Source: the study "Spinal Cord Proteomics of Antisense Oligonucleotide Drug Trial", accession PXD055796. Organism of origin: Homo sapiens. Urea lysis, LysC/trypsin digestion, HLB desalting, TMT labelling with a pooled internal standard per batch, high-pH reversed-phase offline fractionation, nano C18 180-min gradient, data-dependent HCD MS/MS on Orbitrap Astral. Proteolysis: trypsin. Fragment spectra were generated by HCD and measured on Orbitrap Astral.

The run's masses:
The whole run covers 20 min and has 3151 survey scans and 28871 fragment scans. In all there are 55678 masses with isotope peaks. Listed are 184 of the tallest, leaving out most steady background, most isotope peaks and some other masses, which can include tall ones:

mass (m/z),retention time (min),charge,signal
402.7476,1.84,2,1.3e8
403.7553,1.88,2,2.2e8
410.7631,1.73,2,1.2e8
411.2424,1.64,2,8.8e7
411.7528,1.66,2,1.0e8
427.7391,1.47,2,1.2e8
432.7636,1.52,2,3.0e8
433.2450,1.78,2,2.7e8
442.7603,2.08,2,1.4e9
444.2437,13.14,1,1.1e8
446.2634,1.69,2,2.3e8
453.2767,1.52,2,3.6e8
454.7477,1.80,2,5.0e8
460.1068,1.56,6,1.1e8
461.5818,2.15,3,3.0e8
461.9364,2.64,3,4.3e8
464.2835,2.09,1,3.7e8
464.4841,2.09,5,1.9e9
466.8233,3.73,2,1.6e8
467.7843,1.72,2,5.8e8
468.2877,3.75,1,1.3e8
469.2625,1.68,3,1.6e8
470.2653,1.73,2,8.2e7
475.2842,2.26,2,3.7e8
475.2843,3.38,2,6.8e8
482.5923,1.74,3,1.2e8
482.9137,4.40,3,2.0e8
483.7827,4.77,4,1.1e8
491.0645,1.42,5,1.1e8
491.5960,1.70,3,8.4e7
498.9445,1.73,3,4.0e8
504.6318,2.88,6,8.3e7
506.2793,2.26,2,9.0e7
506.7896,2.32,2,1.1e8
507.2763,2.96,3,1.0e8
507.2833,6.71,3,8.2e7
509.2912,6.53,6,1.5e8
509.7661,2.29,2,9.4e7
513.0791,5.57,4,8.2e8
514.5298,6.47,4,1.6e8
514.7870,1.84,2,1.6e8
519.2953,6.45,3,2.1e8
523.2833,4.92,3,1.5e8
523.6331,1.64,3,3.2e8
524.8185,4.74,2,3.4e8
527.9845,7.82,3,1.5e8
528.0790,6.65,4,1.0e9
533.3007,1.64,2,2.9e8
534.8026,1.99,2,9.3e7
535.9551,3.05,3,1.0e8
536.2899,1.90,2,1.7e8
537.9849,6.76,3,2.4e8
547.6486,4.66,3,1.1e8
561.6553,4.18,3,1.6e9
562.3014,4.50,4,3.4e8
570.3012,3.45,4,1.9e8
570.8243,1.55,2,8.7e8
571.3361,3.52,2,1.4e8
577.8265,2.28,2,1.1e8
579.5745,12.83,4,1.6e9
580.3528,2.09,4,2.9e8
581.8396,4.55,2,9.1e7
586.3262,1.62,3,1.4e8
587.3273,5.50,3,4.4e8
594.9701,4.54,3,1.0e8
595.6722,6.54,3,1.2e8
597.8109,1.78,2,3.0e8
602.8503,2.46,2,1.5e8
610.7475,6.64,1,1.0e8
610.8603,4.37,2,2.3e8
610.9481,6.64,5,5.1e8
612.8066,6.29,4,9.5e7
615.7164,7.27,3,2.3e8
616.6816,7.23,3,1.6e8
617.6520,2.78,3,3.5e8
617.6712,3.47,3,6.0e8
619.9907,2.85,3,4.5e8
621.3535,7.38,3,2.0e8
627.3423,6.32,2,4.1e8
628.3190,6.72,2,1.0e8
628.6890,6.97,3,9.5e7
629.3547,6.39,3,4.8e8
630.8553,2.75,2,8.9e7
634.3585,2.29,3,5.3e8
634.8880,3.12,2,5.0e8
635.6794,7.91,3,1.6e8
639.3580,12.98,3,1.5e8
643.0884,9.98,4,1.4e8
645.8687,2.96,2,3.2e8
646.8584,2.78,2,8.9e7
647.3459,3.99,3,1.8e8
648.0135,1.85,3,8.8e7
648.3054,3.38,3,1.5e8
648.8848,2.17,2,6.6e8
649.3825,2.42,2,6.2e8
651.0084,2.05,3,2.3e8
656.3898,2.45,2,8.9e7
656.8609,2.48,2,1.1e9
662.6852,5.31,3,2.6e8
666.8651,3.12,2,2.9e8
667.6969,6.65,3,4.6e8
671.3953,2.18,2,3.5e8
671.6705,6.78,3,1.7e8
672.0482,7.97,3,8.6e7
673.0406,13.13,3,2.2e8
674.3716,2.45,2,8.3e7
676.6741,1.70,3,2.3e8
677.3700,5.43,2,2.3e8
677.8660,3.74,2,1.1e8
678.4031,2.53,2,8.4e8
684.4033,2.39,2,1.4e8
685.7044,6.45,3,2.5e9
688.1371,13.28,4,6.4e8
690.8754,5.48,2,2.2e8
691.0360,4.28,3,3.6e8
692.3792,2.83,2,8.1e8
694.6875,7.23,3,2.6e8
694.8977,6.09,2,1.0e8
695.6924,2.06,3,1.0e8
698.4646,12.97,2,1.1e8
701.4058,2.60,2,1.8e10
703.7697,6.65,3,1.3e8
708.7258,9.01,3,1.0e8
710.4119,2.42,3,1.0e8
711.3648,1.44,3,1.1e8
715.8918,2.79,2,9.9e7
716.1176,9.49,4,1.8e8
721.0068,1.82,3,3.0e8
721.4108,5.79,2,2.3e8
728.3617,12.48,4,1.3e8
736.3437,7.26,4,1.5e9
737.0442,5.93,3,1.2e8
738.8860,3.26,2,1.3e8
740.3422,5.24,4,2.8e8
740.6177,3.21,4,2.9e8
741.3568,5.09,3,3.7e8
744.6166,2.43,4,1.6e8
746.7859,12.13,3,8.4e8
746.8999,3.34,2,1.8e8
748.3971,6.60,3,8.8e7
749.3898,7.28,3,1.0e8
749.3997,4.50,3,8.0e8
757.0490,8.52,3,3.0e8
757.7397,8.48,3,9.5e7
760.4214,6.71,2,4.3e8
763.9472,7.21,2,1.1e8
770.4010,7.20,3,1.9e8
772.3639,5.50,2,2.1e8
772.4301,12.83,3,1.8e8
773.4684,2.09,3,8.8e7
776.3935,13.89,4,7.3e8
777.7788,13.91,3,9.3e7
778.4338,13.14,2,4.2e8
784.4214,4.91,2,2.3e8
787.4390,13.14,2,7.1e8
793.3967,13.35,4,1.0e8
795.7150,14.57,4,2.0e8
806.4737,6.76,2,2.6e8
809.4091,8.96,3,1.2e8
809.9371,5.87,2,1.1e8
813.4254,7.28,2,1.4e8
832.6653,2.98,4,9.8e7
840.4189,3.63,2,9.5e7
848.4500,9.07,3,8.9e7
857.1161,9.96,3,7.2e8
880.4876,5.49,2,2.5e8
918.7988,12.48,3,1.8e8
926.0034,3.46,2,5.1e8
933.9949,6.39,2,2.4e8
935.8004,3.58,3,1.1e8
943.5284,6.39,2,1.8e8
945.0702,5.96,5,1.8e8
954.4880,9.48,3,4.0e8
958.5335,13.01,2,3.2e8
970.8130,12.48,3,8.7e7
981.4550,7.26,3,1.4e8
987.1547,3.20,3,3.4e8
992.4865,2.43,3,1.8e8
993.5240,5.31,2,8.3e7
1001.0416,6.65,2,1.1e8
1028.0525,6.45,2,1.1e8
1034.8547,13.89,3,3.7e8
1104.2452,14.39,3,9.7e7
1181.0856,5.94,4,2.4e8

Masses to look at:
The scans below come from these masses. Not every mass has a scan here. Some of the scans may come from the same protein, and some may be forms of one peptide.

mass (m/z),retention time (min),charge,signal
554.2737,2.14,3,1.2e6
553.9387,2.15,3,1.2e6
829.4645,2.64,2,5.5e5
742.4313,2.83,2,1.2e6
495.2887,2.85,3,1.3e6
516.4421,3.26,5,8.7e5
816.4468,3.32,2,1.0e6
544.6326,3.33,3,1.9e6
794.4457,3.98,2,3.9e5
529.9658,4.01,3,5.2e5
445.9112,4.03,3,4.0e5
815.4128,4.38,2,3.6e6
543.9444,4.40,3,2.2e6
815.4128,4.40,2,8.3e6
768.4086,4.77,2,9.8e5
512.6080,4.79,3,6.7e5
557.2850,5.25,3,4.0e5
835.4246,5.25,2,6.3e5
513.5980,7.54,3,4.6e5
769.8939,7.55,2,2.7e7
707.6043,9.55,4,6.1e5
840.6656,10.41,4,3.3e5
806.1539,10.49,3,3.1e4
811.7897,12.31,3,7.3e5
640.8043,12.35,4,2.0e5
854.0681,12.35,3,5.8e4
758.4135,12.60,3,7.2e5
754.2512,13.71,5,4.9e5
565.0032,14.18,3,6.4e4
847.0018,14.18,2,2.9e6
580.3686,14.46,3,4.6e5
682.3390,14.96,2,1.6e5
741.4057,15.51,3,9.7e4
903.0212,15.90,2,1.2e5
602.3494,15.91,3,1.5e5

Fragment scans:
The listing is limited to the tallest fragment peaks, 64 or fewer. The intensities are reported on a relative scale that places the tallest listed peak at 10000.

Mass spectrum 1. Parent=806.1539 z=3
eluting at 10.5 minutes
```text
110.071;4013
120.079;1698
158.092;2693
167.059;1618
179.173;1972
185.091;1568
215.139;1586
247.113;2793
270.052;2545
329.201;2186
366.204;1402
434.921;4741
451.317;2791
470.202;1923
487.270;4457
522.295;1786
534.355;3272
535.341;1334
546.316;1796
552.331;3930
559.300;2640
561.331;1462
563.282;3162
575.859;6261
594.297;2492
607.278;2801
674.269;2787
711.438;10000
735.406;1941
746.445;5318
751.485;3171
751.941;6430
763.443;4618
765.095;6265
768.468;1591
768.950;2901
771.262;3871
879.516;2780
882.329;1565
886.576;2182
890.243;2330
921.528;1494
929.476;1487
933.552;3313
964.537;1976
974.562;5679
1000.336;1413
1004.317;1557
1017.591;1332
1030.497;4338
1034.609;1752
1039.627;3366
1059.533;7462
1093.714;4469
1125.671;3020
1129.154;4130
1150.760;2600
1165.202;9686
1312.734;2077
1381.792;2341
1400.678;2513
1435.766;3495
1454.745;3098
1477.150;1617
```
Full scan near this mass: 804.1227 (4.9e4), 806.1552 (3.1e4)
Candidate sequences: {"[TMTpro]-K[TMTpro]GWLTINNIGIM[Oxidation]K[TMTpro]": 0.90}
Source protein: Dynamin-1 (DNM1, Q05193)
What each peak is: y3 = 711.438, b12-18^2 = 974.562, b4 = 1093.714, y2-64 = 534.355, y1 = 451.317, y4 = 768.468

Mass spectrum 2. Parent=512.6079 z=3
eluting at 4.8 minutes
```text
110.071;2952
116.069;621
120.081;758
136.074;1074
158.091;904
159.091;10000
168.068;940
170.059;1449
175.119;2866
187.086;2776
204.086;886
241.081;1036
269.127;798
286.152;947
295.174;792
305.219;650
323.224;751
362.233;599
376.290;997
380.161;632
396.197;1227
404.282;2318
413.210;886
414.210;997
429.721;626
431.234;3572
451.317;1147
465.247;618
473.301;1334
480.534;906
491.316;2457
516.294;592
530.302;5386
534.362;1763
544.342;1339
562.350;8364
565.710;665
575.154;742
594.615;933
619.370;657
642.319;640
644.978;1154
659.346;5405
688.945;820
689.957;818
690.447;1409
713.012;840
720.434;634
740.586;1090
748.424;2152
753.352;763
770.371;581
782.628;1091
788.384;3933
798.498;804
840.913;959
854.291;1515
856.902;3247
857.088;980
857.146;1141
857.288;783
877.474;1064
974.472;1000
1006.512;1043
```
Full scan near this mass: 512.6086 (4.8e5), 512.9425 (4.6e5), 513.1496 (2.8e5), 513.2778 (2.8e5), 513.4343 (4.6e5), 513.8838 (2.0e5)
Candidate sequences: {"[TMTpro]-VSAWEEVQQR": 0.99}
Source protein: Brefeldin A-inhibited guanine nucleotide-exchange protein 1 (ARFGEF1, Q9Y6D6)
What each peak is: imm W = 159.091, b3 = 562.350, y5 = 659.346, y4 = 530.302, y6 = 788.384, y3 = 431.234, y1 = 175.119, b2 = 491.316, b1 = 404.282, b4 = 748.424, a3 = 534.362, b3-18 = 544.342, b2-18 = 473.301, b5 = 877.474, b6 = 1006.512, y7 = 974.472, a1 = 376.290, y3-17 = 414.210, y2-17 = 286.152, y1-17 = 158.091, y5-17 = 642.319, a4 = 720.434, y6-18 = 770.371

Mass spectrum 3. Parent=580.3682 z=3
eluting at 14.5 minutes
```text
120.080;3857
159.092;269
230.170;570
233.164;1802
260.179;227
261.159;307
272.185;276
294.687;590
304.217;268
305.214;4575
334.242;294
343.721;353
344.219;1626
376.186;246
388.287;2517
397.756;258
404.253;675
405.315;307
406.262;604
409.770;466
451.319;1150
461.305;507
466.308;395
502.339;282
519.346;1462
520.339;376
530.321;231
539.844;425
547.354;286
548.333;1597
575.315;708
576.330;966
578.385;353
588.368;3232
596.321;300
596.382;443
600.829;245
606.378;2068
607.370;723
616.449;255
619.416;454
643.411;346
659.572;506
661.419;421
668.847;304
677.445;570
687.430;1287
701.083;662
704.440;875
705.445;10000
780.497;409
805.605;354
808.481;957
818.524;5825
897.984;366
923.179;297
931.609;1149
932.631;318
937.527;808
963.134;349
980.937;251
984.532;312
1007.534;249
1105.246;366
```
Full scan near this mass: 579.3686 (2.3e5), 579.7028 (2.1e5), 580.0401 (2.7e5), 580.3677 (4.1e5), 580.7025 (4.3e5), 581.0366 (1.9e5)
Candidate sequences: {"[TMTpro]-TISVILFLN[Ammonia-loss]K[TMTpro]": 0.75}
Source protein: Guanine nucleotide-binding protein G(s) subunit alpha isoforms short (GNAS, P63092), if the peptide is right
What each peak is: b4 = 705.445, b5 = 818.524, tag ion = 305.214, imm F = 120.080, b3-18 = 588.368, b3 = 606.378, internal LF-28 = 233.164, y2 = 548.333, b2 = 519.346, b4-18 = 687.430, y1 = 451.319, b6 = 931.609, y4 = 808.481, b1 = 406.262, y3 = 661.419, a3 = 578.385, y3-18 = 643.411, internal LF = 261.159, y2-18 = 530.321

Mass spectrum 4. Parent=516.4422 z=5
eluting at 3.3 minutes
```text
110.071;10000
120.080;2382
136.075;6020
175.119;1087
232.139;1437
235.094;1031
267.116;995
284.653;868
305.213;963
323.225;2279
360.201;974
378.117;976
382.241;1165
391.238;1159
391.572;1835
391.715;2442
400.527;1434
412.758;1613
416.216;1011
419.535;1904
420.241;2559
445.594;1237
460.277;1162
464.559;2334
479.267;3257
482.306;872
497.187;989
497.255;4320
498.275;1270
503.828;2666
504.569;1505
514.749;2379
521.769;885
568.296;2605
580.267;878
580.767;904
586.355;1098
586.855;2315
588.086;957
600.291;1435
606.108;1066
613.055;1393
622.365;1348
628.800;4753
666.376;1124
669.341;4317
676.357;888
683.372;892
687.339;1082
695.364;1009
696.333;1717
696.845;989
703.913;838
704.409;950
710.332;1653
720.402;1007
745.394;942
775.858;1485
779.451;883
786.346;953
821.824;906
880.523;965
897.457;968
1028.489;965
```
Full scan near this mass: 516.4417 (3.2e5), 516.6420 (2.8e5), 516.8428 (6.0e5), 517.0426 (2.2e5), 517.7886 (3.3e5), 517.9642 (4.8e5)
Candidate sequences: {"[TMTpro]-DQFHTHEGYMMDLTAHQGR": 0.99}
Source protein: Dystrophin (DMD, P11532)
What each peak is: imm H = 110.071, imm Y = 136.075, b8^2 = 628.800, y4 = 497.255, y6 = 669.341, y5 = 568.296, b1 = 420.241, y7^2 = 391.715, imm F = 120.080, y9^2 = 514.749, b8^3 = 419.535, b9^2 = 710.332, b10^2 = 775.858, y2 = 232.139, b7^2 = 600.291, b7^3 = 400.527, y1 = 175.119, b3 = 695.364, internal MMD = 378.117, y3 = 360.201, y8 = 897.457, y9 = 1028.489, tag ion = 305.213, y10^2 13C = 580.767, y10^2 = 580.267, y5^2 = 284.653

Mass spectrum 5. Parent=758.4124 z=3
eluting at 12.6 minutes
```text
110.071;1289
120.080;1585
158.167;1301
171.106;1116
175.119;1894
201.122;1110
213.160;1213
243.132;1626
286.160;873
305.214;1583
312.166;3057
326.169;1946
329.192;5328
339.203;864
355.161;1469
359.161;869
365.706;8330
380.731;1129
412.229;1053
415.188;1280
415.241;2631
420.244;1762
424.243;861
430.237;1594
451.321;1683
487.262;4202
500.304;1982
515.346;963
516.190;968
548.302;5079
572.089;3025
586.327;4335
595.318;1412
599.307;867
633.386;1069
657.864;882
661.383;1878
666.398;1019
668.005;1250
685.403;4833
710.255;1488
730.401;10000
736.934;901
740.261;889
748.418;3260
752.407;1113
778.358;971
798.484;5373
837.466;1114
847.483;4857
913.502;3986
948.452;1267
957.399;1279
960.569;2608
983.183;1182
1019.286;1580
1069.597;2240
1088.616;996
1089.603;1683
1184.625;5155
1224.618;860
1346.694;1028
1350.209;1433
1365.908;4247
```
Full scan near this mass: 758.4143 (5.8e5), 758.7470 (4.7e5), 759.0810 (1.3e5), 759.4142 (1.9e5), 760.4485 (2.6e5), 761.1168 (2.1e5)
Candidate sequences: {"[TMTpro]-DQLSVLEN[Deamidated]GVDIVVGTPGR": 0.99}
Source protein: ATP-dependent RNA helicase DDX1 (DDX1, Q92499)
What each peak is: b4-18 = 730.401, y8 = 798.484, y3 = 329.192, y12 = 1184.625, b2 = 548.302, b5 = 847.483, y7 = 685.403, y6 = 586.327, y5 = 487.262, y9 = 913.502, b4 = 748.418, y3-17 = 312.166, b6 = 960.569, y11 = 1069.597, y1 = 175.119, b3 = 661.383, b1 = 420.244, b7 = 1089.603, internal LE = 243.132, y4 = 430.237, tag ion = 305.214, internal VL = 213.160, parent-18^3 = 752.407, internal LS = 201.122, a3 = 633.386, y4-18 = 412.229

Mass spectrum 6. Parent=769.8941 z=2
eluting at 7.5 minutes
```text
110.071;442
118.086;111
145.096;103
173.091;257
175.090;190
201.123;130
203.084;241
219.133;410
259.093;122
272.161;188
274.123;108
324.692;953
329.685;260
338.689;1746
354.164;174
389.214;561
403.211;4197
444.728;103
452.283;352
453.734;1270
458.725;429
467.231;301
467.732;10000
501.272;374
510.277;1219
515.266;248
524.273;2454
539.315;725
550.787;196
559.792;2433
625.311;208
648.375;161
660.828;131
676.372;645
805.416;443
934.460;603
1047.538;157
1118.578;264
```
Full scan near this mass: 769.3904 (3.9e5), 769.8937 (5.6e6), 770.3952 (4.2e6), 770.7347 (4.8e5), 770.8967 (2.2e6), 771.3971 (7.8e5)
Candidate sequences: {"[TMTpro]-FSHEEIAMATV": 0.99}
Source protein: Fructose-bisphosphate aldolase A (ALDOA, P04075)
What each peak is: b5^2 = 467.732, b6^2 = 524.273, b7^2 = 559.792, b2 = 539.315, b3 = 676.372, b5 = 934.460, b4 = 805.416, imm H = 110.071, b5-18^2 = 458.725, y2 = 219.133, b1 = 452.283, b7 = 1118.578, internal AT = 173.091, b6-18^2 = 515.266, internal AM = 203.084, b8^2 = 625.311, b7-18^2 = 550.787, internal AM-28 = 175.090, y3-18 = 272.161, a3 = 648.375, b6 = 1047.538, b9^2 = 660.828, y2-18 = 201.123, internal EE = 259.093, y1 = 118.086, internal AMA = 274.123, internal AT-28 = 145.096

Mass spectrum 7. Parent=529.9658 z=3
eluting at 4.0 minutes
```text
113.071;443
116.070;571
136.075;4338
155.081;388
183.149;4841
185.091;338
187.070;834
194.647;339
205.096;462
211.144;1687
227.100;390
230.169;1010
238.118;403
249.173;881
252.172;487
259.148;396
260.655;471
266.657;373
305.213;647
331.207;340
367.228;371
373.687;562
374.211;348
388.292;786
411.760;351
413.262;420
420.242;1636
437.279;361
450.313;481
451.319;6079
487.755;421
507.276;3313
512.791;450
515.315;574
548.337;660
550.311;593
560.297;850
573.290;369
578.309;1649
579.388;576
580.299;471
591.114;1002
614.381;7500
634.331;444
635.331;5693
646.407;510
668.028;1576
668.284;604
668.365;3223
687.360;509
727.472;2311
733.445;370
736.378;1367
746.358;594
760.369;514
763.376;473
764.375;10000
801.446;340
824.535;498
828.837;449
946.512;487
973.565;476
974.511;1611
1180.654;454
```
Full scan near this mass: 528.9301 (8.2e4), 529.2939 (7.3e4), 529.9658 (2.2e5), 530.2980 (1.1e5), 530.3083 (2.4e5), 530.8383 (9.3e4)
Candidate sequences: {"[TMTpro]-DSAGEPLYK[TMTpro]": 0.99}
Source protein: Plexin-B2 (PLXNB2, O15031)
What each peak is: b5 = 764.375, y2 = 614.381, y1 = 451.319, b4 = 635.331, internal PL-28 = 183.149, imm Y = 136.075, b2 = 507.276, y3 = 727.472, internal PL = 211.144, b3 = 578.309, b1 = 420.242, b7 = 974.511, a5 = 736.378, b3-18 = 560.297, internal GE = 187.070, tag ion = 305.213, b5-18 = 746.358, a3 = 550.311, y4 = 824.535, a7 = 946.512, internal EP = 227.100, internal PLY = 374.211

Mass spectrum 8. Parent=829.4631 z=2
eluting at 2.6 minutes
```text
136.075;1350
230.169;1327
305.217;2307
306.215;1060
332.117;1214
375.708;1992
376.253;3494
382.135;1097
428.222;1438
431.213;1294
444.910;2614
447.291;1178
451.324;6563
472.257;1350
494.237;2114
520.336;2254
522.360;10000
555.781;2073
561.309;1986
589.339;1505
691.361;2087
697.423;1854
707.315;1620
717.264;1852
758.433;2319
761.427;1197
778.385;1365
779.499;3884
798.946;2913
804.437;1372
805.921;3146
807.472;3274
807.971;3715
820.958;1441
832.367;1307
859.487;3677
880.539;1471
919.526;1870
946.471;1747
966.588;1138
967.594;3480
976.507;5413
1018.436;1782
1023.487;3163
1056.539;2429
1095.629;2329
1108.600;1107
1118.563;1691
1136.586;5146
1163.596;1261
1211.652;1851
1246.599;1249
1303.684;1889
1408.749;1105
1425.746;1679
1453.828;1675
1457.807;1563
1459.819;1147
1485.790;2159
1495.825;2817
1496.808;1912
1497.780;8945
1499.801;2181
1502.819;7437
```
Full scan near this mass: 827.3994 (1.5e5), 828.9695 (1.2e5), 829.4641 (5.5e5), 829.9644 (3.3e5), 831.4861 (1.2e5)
Candidate sequences: {"[TMTpro]-AADESTGSIAK[TMTpro]": 0.99}
Source protein: Fructose-bisphosphate aldolase A (ALDOA, P04075)
What each peak is: y2 = 522.360, y1 = 451.324, b9 = 1136.586, y5 = 779.499, b1 = 376.253, b8 = 1023.487, tag ion = 305.217, b4 = 691.361, y9 = 1211.652, b9-18 = 1118.563, y6 = 880.539, parent-17^2 = 820.958, b5 = 778.385, b2 = 447.291

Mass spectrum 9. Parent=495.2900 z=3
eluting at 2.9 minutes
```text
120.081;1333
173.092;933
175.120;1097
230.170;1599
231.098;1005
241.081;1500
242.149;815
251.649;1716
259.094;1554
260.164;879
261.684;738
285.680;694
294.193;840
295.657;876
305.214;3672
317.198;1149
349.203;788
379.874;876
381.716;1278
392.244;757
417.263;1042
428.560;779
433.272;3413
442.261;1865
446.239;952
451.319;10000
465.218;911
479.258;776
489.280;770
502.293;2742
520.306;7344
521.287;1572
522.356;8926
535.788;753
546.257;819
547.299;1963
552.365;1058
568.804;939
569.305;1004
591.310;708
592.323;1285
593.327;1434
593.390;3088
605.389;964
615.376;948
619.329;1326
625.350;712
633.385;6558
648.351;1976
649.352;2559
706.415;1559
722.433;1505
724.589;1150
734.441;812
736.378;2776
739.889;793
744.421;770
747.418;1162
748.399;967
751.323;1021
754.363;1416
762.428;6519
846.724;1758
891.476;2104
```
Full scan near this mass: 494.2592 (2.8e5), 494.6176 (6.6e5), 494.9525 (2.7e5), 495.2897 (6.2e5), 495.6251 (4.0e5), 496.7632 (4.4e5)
Candidate sequences: {"[TMTpro]-QSLEEAAK[TMTpro]": 0.99}
Source protein: Desmoplakin (DSP, P15924)
What each peak is: y1 = 451.319, y2 = 522.356, b2 = 520.306, b3 = 633.385, b4 = 762.428, tag ion = 305.214, b1 = 433.272, y3 = 593.390, b2-18 = 502.293, b5 = 891.476, internal EE = 259.094, y4 = 722.433, internal EE-18 = 241.081, internal EE-28 = 231.098, a3 = 605.389, b3-18 = 615.376, parent-18^3 = 489.280, b4-18 = 744.421, y2^2 = 261.684

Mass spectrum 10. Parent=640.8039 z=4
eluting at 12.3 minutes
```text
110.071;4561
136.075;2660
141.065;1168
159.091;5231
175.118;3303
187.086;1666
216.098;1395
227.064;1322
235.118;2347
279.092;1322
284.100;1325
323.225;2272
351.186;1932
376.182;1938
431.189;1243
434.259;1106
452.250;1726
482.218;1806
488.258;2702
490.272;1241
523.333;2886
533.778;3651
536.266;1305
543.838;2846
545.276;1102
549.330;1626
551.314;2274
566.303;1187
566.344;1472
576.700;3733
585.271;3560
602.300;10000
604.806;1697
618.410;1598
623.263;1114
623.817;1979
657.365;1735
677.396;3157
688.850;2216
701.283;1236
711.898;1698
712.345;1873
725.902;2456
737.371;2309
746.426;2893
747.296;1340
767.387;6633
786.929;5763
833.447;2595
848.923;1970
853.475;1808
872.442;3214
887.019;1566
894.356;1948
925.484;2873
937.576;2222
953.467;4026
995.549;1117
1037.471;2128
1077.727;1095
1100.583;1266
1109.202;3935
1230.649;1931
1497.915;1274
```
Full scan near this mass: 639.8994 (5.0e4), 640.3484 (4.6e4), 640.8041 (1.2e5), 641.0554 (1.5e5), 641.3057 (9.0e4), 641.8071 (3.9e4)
Candidate sequences: {"[TMTpro]-AFEDWLNDDLGSYQGAQGNR": 0.90}
Source protein: ADP-ribosylation factor GTPase-activating protein 1 (ARFGAP1, Q8N6T3)
What each peak is: y6 = 602.300, b4 = 767.387, imm W = 159.091, b5 = 953.467, y6-17 = 585.271, y1 = 175.118, imm Y = 136.075, y10 = 1037.471, y9-17^2 = 482.218, y5 = 545.276

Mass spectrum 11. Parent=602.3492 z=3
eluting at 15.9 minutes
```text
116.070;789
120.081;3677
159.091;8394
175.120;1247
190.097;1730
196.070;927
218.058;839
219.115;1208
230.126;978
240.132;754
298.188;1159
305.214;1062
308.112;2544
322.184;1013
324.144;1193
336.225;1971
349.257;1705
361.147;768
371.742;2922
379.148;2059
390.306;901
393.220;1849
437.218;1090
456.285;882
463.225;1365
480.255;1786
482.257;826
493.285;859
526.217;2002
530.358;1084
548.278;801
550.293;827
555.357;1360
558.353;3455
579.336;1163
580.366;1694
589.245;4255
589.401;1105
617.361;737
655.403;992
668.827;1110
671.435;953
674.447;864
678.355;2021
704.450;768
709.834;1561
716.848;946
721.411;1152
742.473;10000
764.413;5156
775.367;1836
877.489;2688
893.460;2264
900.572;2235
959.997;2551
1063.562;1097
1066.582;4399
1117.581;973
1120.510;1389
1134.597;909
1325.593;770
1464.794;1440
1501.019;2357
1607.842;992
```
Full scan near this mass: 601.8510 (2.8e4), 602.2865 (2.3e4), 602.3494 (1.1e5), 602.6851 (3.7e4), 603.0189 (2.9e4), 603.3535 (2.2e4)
Candidate sequences: {"[TMTpro]-GPVLAWINAVSAFR": 0.99}
Source protein: Beta-Ala-His dipeptidase (CNDP1, Q96KN2)
What each peak is: b5 = 742.473, imm W = 159.091, y7 = 764.413, imm F = 120.081, b3 = 558.353, y8 = 877.489, y3 = 393.220, y4 = 480.255, y4-17 = 463.225, y1 = 175.120, y9 = 1063.562, a3 = 530.358, tag ion = 305.214, y2 = 322.184, y10-17 = 1117.581, b4 = 671.435, y10 = 1134.597

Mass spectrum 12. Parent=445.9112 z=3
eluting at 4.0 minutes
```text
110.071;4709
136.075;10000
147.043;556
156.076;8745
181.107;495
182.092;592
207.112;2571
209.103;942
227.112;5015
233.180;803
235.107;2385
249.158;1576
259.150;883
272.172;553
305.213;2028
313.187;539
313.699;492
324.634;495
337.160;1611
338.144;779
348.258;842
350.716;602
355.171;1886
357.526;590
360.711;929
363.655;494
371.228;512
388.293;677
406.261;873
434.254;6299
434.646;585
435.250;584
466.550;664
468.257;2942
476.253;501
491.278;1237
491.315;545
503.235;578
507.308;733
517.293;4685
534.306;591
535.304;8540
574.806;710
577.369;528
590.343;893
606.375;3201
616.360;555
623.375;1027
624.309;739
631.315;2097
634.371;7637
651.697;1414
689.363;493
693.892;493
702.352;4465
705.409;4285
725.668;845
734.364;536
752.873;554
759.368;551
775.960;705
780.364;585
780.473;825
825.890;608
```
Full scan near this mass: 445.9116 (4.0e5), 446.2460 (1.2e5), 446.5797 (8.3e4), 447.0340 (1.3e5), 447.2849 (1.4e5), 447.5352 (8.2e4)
Candidate sequences: {"[TMTpro]-ETVAYLQAH": 0.99}
Source protein: Rho GTPase-activating protein 1 (ARHGAP1, Q07960)
What each peak is: imm Y = 136.075, y1 = 156.076, b2 = 535.304, b3 = 634.371, b1 = 434.254, y2 = 227.112, imm H = 110.071, b2-18 = 517.293, y6 = 702.352, b4 = 705.409, a3 = 606.375, y4 = 468.257, internal AY-28 = 207.112, internal AY = 235.107, y5 = 631.315, tag ion = 305.213, y3 = 355.171, y3-18 = 337.160, y2-18 = 209.103, a1 = 406.261, y3-17 = 338.144, a2 = 507.308, b3-18 = 616.360, internal LQA = 313.187

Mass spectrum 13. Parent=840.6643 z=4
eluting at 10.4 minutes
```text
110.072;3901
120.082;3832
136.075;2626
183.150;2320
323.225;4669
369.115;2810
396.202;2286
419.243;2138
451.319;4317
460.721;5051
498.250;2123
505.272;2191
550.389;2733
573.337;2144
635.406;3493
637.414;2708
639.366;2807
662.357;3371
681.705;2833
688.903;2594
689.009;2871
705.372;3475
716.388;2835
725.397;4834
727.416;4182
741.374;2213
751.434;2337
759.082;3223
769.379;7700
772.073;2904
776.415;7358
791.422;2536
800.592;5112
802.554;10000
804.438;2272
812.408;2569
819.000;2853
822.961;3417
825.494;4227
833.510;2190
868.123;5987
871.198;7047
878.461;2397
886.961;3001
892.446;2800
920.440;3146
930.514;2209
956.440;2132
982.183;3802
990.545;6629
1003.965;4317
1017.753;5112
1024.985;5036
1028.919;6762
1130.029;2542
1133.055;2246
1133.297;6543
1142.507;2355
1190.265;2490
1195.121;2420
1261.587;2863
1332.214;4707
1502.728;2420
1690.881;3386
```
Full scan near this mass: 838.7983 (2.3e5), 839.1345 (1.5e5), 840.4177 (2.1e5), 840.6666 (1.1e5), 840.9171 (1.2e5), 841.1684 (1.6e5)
Candidate sequences: {"[TMTpro]-NGWEEIGEVDENYAPIHTYQVC[Carbamidomethyl]K[TMTpro]": 0.60}
Source protein: Ephrin type-A receptor 5 (EPHA5, P54756), if the peptide is right
What each peak is: y9^2 = 725.397, y1 = 451.319, imm H = 110.072, b3 = 662.357, b5 = 920.440, b19^2 = 1261.587, y9-18^2 = 716.388, a5 = 892.446, imm Y = 136.075

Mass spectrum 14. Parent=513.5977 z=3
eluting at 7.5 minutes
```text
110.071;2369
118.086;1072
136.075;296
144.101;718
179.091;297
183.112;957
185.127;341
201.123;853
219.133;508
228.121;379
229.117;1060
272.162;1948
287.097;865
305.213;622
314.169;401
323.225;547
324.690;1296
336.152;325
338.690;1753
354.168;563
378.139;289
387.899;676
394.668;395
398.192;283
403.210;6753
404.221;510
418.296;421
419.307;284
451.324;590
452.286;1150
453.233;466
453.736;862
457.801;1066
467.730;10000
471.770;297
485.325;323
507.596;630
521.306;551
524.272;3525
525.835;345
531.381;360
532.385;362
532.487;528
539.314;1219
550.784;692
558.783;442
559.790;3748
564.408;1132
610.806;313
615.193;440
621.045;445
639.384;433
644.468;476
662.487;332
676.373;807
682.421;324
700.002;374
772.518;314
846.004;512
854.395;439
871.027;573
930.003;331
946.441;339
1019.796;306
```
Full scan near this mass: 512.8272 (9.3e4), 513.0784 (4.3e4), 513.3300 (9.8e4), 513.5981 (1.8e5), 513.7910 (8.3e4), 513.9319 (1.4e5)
The same neutral mass as scan 6, at another charge and at about the same time. Shared peaks include that scan's b1, b2, b3, b5^2, b6^2, b7^2, y1 and y2.
Candidate sequences: {"[TMTpro]-FSHEEIAMATV": 0.99}
Source protein: Fructose-bisphosphate aldolase A (ALDOA, P04075)
What each peak is: b5^2 = 467.730, b4^2 = 403.210, b7^2 = 559.790, b6^2 = 524.272, imm H = 110.071, y3-18 = 272.162, b3^2 = 338.690, b2 = 539.314, b1 = 452.286, y1 = 118.086, y2-18 = 201.123, b3 = 676.373, b7-18^2 = 550.784, parent-18^3 = 507.596, tag ion = 305.213, b2-18 = 521.306, y2 = 219.133, internal EIA = 314.169, internal IA = 185.127

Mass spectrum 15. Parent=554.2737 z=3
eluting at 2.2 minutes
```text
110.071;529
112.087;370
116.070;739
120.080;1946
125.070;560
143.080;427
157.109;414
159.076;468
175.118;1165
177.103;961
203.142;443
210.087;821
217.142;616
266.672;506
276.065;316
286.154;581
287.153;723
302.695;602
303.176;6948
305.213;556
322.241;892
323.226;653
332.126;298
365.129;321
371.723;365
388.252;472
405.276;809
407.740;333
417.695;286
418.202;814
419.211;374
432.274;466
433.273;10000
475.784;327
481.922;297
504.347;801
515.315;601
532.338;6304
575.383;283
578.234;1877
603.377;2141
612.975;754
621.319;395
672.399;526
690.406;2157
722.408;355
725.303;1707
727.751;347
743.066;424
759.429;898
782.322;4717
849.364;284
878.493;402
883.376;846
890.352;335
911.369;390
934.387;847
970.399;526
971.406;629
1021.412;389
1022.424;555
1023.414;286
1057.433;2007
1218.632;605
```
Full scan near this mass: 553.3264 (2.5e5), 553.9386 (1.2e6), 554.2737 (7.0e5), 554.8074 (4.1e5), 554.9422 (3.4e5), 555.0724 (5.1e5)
Candidate sequences: {"[TMTpro]-QVASSTGFC[Carbamidomethyl]DQR isolated at M+1": 0.99}
Source protein: Dystrophin (DMD, P11532)
What each peak is: b1 = 433.273, y2 = 303.176, b2 = 532.338, y6 = 782.322, b4 = 690.406, b3 = 603.377, y9 = 1057.433, imm F = 120.080, y4 = 578.234, y5 = 725.303, y1 = 175.118, b5-18 = 759.429, y7 = 883.376, y3 = 418.202, a1 = 405.276, a2 = 504.347, y8 13C = 971.406, b2-17 = 515.315, y2-17 = 286.154, tag ion = 305.213, b4-18 = 672.399, y8 = 970.399, internal AS = 159.076, y1-18 = 157.109, b6 = 878.493, imm R-17 = 112.087, internal GFC[Carbamidomethyl] = 365.129, internal C[Carbamidomethyl]D = 276.065, a3 = 575.383

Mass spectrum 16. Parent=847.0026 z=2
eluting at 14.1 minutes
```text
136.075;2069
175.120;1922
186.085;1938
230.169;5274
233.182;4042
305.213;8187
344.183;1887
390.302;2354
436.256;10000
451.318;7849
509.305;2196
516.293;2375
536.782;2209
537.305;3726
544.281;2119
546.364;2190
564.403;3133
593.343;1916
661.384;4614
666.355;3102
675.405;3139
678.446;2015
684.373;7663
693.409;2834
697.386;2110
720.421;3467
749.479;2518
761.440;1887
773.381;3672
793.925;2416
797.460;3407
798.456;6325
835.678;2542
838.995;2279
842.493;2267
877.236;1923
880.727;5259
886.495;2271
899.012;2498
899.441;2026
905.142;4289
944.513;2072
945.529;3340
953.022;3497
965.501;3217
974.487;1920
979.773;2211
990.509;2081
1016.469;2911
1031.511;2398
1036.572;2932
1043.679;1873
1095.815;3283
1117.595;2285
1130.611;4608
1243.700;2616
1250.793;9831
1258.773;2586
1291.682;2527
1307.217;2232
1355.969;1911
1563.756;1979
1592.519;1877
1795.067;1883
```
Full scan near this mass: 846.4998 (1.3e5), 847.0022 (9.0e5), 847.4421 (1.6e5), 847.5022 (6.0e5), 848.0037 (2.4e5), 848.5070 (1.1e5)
Candidate sequences: {"[TMTpro]-MTFLFANLK[TMTpro]": 0.99}
Source protein: TBC1 domain family member 9B (TBC1D9B, Q66K14) (or a close relative)
What each peak is: b1 = 436.256, tag ion = 305.213, y1 = 451.318, b3 = 684.373, b2 = 537.305, b4 = 797.460, y2 = 564.403, b3-18 = 666.355, y4 = 749.479, a2 = 509.305, b5 = 944.513, y3 = 678.446

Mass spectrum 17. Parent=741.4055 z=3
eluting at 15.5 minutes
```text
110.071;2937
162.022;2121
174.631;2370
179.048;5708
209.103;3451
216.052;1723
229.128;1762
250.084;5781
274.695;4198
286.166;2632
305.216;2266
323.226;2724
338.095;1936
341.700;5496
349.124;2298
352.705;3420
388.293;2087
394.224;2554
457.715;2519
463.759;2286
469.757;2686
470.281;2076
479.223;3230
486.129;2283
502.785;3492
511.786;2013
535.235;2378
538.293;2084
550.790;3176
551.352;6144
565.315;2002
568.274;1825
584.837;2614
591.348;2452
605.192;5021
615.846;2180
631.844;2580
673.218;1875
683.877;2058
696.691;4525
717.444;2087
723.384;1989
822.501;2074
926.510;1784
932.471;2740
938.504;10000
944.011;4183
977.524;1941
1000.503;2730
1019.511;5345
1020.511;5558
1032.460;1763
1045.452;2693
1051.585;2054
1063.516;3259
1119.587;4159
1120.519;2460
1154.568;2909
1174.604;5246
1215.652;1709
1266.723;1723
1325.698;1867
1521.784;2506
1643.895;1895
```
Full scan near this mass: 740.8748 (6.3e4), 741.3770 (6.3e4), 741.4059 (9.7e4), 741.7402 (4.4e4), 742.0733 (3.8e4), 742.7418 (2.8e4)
Candidate sequences: {"[TMTpro]-VFMQQLASALQFLHER": 0.90}
Source protein: Serine/threonine-protein kinase ULK3 (ULK3, Q6PHR2)
What each peak is: b5 = 938.504, b2 = 551.352, y9^2 = 550.790, imm H = 110.071, tag ion = 305.216, b6 = 1051.585

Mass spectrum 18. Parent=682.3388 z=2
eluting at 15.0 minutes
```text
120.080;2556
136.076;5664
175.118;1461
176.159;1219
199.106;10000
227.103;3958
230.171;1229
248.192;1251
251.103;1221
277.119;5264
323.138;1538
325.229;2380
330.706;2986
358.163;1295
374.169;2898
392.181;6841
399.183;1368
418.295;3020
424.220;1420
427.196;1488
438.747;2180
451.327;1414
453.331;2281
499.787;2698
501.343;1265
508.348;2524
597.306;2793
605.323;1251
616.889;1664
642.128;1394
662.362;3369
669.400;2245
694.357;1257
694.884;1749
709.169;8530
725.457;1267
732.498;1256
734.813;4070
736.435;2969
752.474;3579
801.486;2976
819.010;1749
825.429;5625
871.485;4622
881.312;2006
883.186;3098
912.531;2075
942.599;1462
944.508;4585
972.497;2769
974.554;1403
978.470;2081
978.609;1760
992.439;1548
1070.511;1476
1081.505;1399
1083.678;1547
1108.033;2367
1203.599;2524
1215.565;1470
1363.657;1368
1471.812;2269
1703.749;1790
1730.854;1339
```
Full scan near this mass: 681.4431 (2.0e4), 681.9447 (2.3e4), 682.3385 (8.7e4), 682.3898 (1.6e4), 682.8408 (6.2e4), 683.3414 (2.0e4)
Candidate sequences: {"[TMTpro]-IEDYFPEF": 0.90}
Source protein: Guanine nucleotide-binding protein G(s) subunit alpha isoforms short (GNAS, P63092)
What each peak is: y3 = 392.181, imm Y = 136.076, b4 = 825.429, y2-18 = 277.119, a5 = 944.508, b3 = 662.362, b1 = 418.295, y3-18 = 374.169, b5 = 972.497, imm F = 120.080

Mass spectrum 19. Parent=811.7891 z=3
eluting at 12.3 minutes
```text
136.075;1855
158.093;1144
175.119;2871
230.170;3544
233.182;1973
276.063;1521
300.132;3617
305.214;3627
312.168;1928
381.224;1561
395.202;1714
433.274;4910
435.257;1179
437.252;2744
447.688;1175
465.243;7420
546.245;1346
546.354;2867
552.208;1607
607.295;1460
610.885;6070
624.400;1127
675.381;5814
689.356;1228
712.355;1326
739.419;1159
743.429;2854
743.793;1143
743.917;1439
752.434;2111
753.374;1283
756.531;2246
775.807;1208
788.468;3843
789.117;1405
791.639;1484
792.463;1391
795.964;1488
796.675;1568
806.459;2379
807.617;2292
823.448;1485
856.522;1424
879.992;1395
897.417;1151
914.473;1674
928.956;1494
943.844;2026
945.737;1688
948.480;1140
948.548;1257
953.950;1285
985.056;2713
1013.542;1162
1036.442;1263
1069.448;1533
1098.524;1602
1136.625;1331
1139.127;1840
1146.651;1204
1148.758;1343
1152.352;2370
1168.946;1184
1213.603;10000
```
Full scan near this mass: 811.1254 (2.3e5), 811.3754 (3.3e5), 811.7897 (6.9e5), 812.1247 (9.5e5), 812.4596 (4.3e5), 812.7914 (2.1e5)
Candidate sequences: {"[TMTpro]-C[Carbamidomethyl]PLLK[TMTpro]P[Oxidation]WALTFSYGR": 0.55, "[TMTpro]-C[Carbamidomethyl]PLLK[TMTpro]PW[Oxidation]ALTFSYGR": 0.20}
Same sequence; the site is what is uncertain.
Source protein: Fructose-bisphosphate aldolase A (ALDOA, P04075), if the peptide is right
What each peak is (best match): y10 = 1213.603, b1 = 465.243, b5^2 = 610.885, b3 = 675.381, b4 = 788.468, tag ion = 305.214, y1 = 175.119, a1 = 437.252, y14^2 = 985.056, internal PLLK[TMTpro] = 756.531, imm Y = 136.075, y3 = 395.202, y8 = 914.473, b8^2 = 795.964, y11^2 = 823.448, y10^2 = 607.295, y12^2 = 879.992, y6-18 = 712.355, y1-17 = 158.093

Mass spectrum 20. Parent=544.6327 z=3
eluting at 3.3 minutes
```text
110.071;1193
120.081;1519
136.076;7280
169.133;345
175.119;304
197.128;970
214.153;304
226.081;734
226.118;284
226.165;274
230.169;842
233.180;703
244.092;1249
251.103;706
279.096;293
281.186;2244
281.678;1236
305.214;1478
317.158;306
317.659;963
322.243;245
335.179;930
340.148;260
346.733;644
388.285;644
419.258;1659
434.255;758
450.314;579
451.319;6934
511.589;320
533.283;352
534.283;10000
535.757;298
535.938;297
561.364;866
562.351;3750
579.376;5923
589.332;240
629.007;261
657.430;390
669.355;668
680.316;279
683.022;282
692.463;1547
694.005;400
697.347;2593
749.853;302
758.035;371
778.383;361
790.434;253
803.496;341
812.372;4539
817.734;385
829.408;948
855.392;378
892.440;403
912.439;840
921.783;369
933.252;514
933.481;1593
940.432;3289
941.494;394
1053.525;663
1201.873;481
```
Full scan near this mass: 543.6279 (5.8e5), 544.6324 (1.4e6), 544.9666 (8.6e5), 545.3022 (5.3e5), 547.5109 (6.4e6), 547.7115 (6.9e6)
Candidate sequences: {"[TMTpro]-NDYDQLQK[TMTpro]": 0.99}
Source protein: Desmoplakin (DSP, P15924)
What each peak is: b2 = 534.283, imm Y = 136.076, y1 = 451.319, y2 = 579.376, b4 = 812.372, y2-17 = 562.351, b5 = 940.432, b3 = 697.347, b1 = 419.258, y3 = 692.463, tag ion = 305.214, internal DQ = 244.092, y2-17^2 = 281.678, y2-18 = 561.364, a5 = 912.439, internal DY-28 = 251.103, a3 = 669.355, b6 = 1053.525, y3^2 = 346.733, y4-17 = 803.496, internal DY = 279.096, b3-17 = 680.316, y1^2 = 226.165

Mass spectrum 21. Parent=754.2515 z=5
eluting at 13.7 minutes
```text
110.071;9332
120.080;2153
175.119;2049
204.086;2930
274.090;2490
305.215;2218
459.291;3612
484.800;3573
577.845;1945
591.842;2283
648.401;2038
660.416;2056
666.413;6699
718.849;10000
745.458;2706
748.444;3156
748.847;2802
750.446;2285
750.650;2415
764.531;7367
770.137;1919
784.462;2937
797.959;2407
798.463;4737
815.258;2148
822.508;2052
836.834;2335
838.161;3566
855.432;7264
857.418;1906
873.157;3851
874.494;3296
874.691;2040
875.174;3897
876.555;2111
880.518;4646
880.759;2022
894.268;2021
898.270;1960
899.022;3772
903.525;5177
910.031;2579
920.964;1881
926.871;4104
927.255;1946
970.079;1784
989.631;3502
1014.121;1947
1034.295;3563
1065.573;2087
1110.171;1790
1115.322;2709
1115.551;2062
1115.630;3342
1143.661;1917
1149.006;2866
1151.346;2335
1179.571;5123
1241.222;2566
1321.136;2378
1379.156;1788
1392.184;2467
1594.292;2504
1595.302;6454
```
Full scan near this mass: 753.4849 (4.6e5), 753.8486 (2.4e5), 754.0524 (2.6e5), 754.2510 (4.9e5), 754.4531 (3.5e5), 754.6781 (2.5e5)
Candidate sequences: {"[TMTpro]-IFTPLLHQIELEK[TMTpro]PK[TMTpro]PIPYIYGSR isolated at M+2": 0.90}
Source protein: Glucose-6-phosphate 1-dehydrogenase (G6PD, P11413)
What each peak is: imm H = 110.071, y7 = 855.432, b3 = 666.413, y11^2 13C = 798.463, y17^3 = 880.518, b6 = 989.631, b4-18 = 745.458, parent-17^5 13C = 750.650, y11^2 = 797.959, parent-17^5 = 750.446, tag ion = 305.215, imm F = 120.080, b5 = 876.555, y9 = 1065.573, y1 = 175.119, b3-18 = 648.401, y12^2 = 1014.121

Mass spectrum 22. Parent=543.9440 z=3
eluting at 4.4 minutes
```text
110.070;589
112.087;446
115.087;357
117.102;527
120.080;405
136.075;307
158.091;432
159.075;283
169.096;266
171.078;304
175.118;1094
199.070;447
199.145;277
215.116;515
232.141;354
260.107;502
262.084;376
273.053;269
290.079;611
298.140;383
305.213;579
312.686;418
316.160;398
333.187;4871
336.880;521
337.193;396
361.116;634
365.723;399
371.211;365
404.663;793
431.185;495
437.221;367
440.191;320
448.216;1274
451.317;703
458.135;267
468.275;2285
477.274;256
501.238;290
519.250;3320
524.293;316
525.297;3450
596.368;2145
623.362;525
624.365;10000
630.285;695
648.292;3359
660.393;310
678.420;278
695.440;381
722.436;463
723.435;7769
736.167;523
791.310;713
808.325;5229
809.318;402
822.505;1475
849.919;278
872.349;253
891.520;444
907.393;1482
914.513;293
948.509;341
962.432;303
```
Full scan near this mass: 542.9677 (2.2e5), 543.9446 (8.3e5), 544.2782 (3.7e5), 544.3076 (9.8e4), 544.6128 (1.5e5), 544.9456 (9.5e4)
Candidate sequences: {"[TMTpro]-YGVVVC[Carbamidomethyl]EADTGR": 0.99}
Source protein: Mannose-1-phosphate guanylyltransferase catalytic subunit beta (GMPPB, Q9Y5P6)
What each peak is: b3 = 624.365, b4 = 723.435, y7 = 808.325, y3 = 333.187, b2 = 525.297, y6 = 648.292, y5 = 519.250, b1 = 468.275, a3 = 596.368, y8 = 907.393, b5 = 822.505, y4 = 448.216, y1 = 175.118, y7^2 = 404.663, y6-18 = 630.285, internal C[Carbamidomethyl]EA = 361.116, internal C[Carbamidomethyl]E = 290.079, tag ion = 305.213, y2-17 = 215.116, internal VC[Carbamidomethyl] = 260.107, y4-17 = 431.185, imm R-17 = 112.087, y1-17 = 158.091, y3-17 = 316.160, a4 = 695.440, internal C[Carbamidomethyl]E-28 = 262.084, y2 = 232.141, imm Y = 136.075, y5-18 = 501.238, internal TG = 159.075, internal VV = 199.145

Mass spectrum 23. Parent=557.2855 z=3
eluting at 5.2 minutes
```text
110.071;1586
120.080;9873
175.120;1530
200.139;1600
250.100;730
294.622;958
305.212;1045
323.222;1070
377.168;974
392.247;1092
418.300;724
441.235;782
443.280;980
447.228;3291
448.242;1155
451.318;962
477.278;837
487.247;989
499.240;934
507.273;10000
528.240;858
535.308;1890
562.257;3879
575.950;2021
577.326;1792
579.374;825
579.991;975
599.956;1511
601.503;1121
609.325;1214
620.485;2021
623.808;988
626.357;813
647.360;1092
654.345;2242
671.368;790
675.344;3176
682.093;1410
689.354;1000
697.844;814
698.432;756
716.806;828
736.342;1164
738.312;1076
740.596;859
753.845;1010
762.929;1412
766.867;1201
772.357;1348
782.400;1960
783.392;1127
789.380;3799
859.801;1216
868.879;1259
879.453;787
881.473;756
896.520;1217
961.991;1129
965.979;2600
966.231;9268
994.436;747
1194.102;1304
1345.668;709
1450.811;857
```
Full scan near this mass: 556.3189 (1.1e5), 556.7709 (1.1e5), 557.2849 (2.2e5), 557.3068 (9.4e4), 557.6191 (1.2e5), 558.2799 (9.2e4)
Candidate sequences: {"[TMTpro]-SDFQVNLN[Deamidated]NASR": 0.95}
Source protein: Catenin delta-1 (CTNND1, O60716)
What each peak is: b2 = 507.273, imm F = 120.080, y5 = 562.257, y7 = 789.380, y4 = 447.228, y6 = 675.344, b3 = 654.345, b4 = 782.400, y1 = 175.120, y7-17 = 772.357, b1 = 392.247, tag ion = 305.212, a3 = 626.357, b5 = 881.473

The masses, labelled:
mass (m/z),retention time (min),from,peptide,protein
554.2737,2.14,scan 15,[TMTpro]-QVASSTGFC[Carbamidomethyl]DQR isolated at M+1,DMD
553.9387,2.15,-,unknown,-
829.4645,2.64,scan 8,[TMTpro]-AADESTGSIAK[TMTpro],ALDOA
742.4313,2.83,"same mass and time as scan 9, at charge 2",[TMTpro]-QSLEEAAK[TMTpro],DSP
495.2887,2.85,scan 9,[TMTpro]-QSLEEAAK[TMTpro],DSP
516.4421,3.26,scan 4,[TMTpro]-DQFHTHEGYMMDLTAHQGR,DMD
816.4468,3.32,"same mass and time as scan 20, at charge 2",[TMTpro]-NDYDQLQK[TMTpro],DSP
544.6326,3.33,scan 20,[TMTpro]-NDYDQLQK[TMTpro],DSP
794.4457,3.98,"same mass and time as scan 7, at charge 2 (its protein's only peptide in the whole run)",[TMTpro]-DSAGEPLYK[TMTpro],PLXNB2 (rests on one peptide)
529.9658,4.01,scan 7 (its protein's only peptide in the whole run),[TMTpro]-DSAGEPLYK[TMTpro],PLXNB2 (rests on one peptide)
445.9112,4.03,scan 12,[TMTpro]-ETVAYLQAH,ARHGAP1
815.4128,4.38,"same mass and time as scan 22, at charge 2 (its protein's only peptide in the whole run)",[TMTpro]-YGVVVC[Carbamidomethyl]EADTGR,GMPPB (rests on one peptide)
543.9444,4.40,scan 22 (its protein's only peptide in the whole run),[TMTpro]-YGVVVC[Carbamidomethyl]EADTGR,GMPPB (rests on one peptide)
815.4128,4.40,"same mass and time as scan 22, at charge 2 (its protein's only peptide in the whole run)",[TMTpro]-YGVVVC[Carbamidomethyl]EADTGR,GMPPB (rests on one peptide)
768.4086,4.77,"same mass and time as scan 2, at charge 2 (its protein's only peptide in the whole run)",[TMTpro]-VSAWEEVQQR,ARFGEF1 (rests on one peptide)
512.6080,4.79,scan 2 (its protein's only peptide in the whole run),[TMTpro]-VSAWEEVQQR,ARFGEF1 (rests on one peptide)
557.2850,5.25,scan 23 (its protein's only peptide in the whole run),[TMTpro]-SDFQVNLN[Deamidated]NASR,CTNND1 (rests on one peptide)
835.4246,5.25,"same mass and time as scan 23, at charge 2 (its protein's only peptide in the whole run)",[TMTpro]-SDFQVNLN[Deamidated]NASR,CTNND1 (rests on one peptide)
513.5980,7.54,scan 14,[TMTpro]-FSHEEIAMATV,ALDOA
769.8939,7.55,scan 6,[TMTpro]-FSHEEIAMATV,ALDOA
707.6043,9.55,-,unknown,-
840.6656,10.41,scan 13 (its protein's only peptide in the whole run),[TMTpro]-NGWEEIGEVDENYAPIHTYQVC[Carbamidomethyl]K[TMTpro] (uncertain),"EPHA5, if the peptide is right (rests on one peptide)"
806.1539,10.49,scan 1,[TMTpro]-K[TMTpro]GWLTINNIGIM[Oxidation]K[TMTpro],DNM1
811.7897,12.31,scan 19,[TMTpro]-C[Carbamidomethyl]PLLK[TMTpro]P[Oxidation]WALTFSYGR (uncertain),"ALDOA, if the peptide is right"
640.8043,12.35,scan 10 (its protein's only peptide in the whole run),[TMTpro]-AFEDWLNDDLGSYQGAQGNR,ARFGAP1 (rests on one peptide)
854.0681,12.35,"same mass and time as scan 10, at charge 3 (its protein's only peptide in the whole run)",[TMTpro]-AFEDWLNDDLGSYQGAQGNR,ARFGAP1 (rests on one peptide)
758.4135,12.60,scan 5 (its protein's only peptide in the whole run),[TMTpro]-DQLSVLEN[Deamidated]GVDIVVGTPGR,DDX1 (rests on one peptide)
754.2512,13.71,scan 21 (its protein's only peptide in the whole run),[TMTpro]-IFTPLLHQIELEK[TMTpro]PK[TMTpro]PIPYIYGSR isolated at M+2,G6PD (rests on one peptide)
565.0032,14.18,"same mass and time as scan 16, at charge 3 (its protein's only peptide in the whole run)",[TMTpro]-MTFLFANLK[TMTpro],TBC1D9B (or a close relative) (rests on one peptide)
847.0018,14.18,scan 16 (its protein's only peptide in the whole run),[TMTpro]-MTFLFANLK[TMTpro],TBC1D9B (or a close relative) (rests on one peptide)
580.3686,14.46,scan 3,[TMTpro]-TISVILFLN[Ammonia-loss]K[TMTpro] (uncertain),"GNAS, if the peptide is right"
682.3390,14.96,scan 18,[TMTpro]-IEDYFPEF,GNAS
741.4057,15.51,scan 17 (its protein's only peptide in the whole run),[TMTpro]-VFMQQLASALQFLHER,ULK3 (rests on one peptide)
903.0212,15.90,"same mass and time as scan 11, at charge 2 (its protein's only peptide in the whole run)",[TMTpro]-GPVLAWINAVSAFR,CNDP1 (rests on one peptide)
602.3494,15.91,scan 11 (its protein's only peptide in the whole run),[TMTpro]-GPVLAWINAVSAFR,CNDP1 (rests on one peptide)

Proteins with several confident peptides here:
- Scans 4 and 15: 2 peptides of Dystrophin (DMD, P11532). These scans cover residues 377-395 and 3221-3232 of its 3685 residues.
- Scans 6, 8 and 14: 2 peptides of Fructose-bisphosphate aldolase A (ALDOA, P04075). These scans cover residues 32-42 and 244-254 of its 364 residues. Scan 19 may belong here too.
- Scans 9 and 20: 2 peptides of Desmoplakin (DSP, P15924). These scans cover residues 1137-1144 and 1311-1318 of its 2871 residues.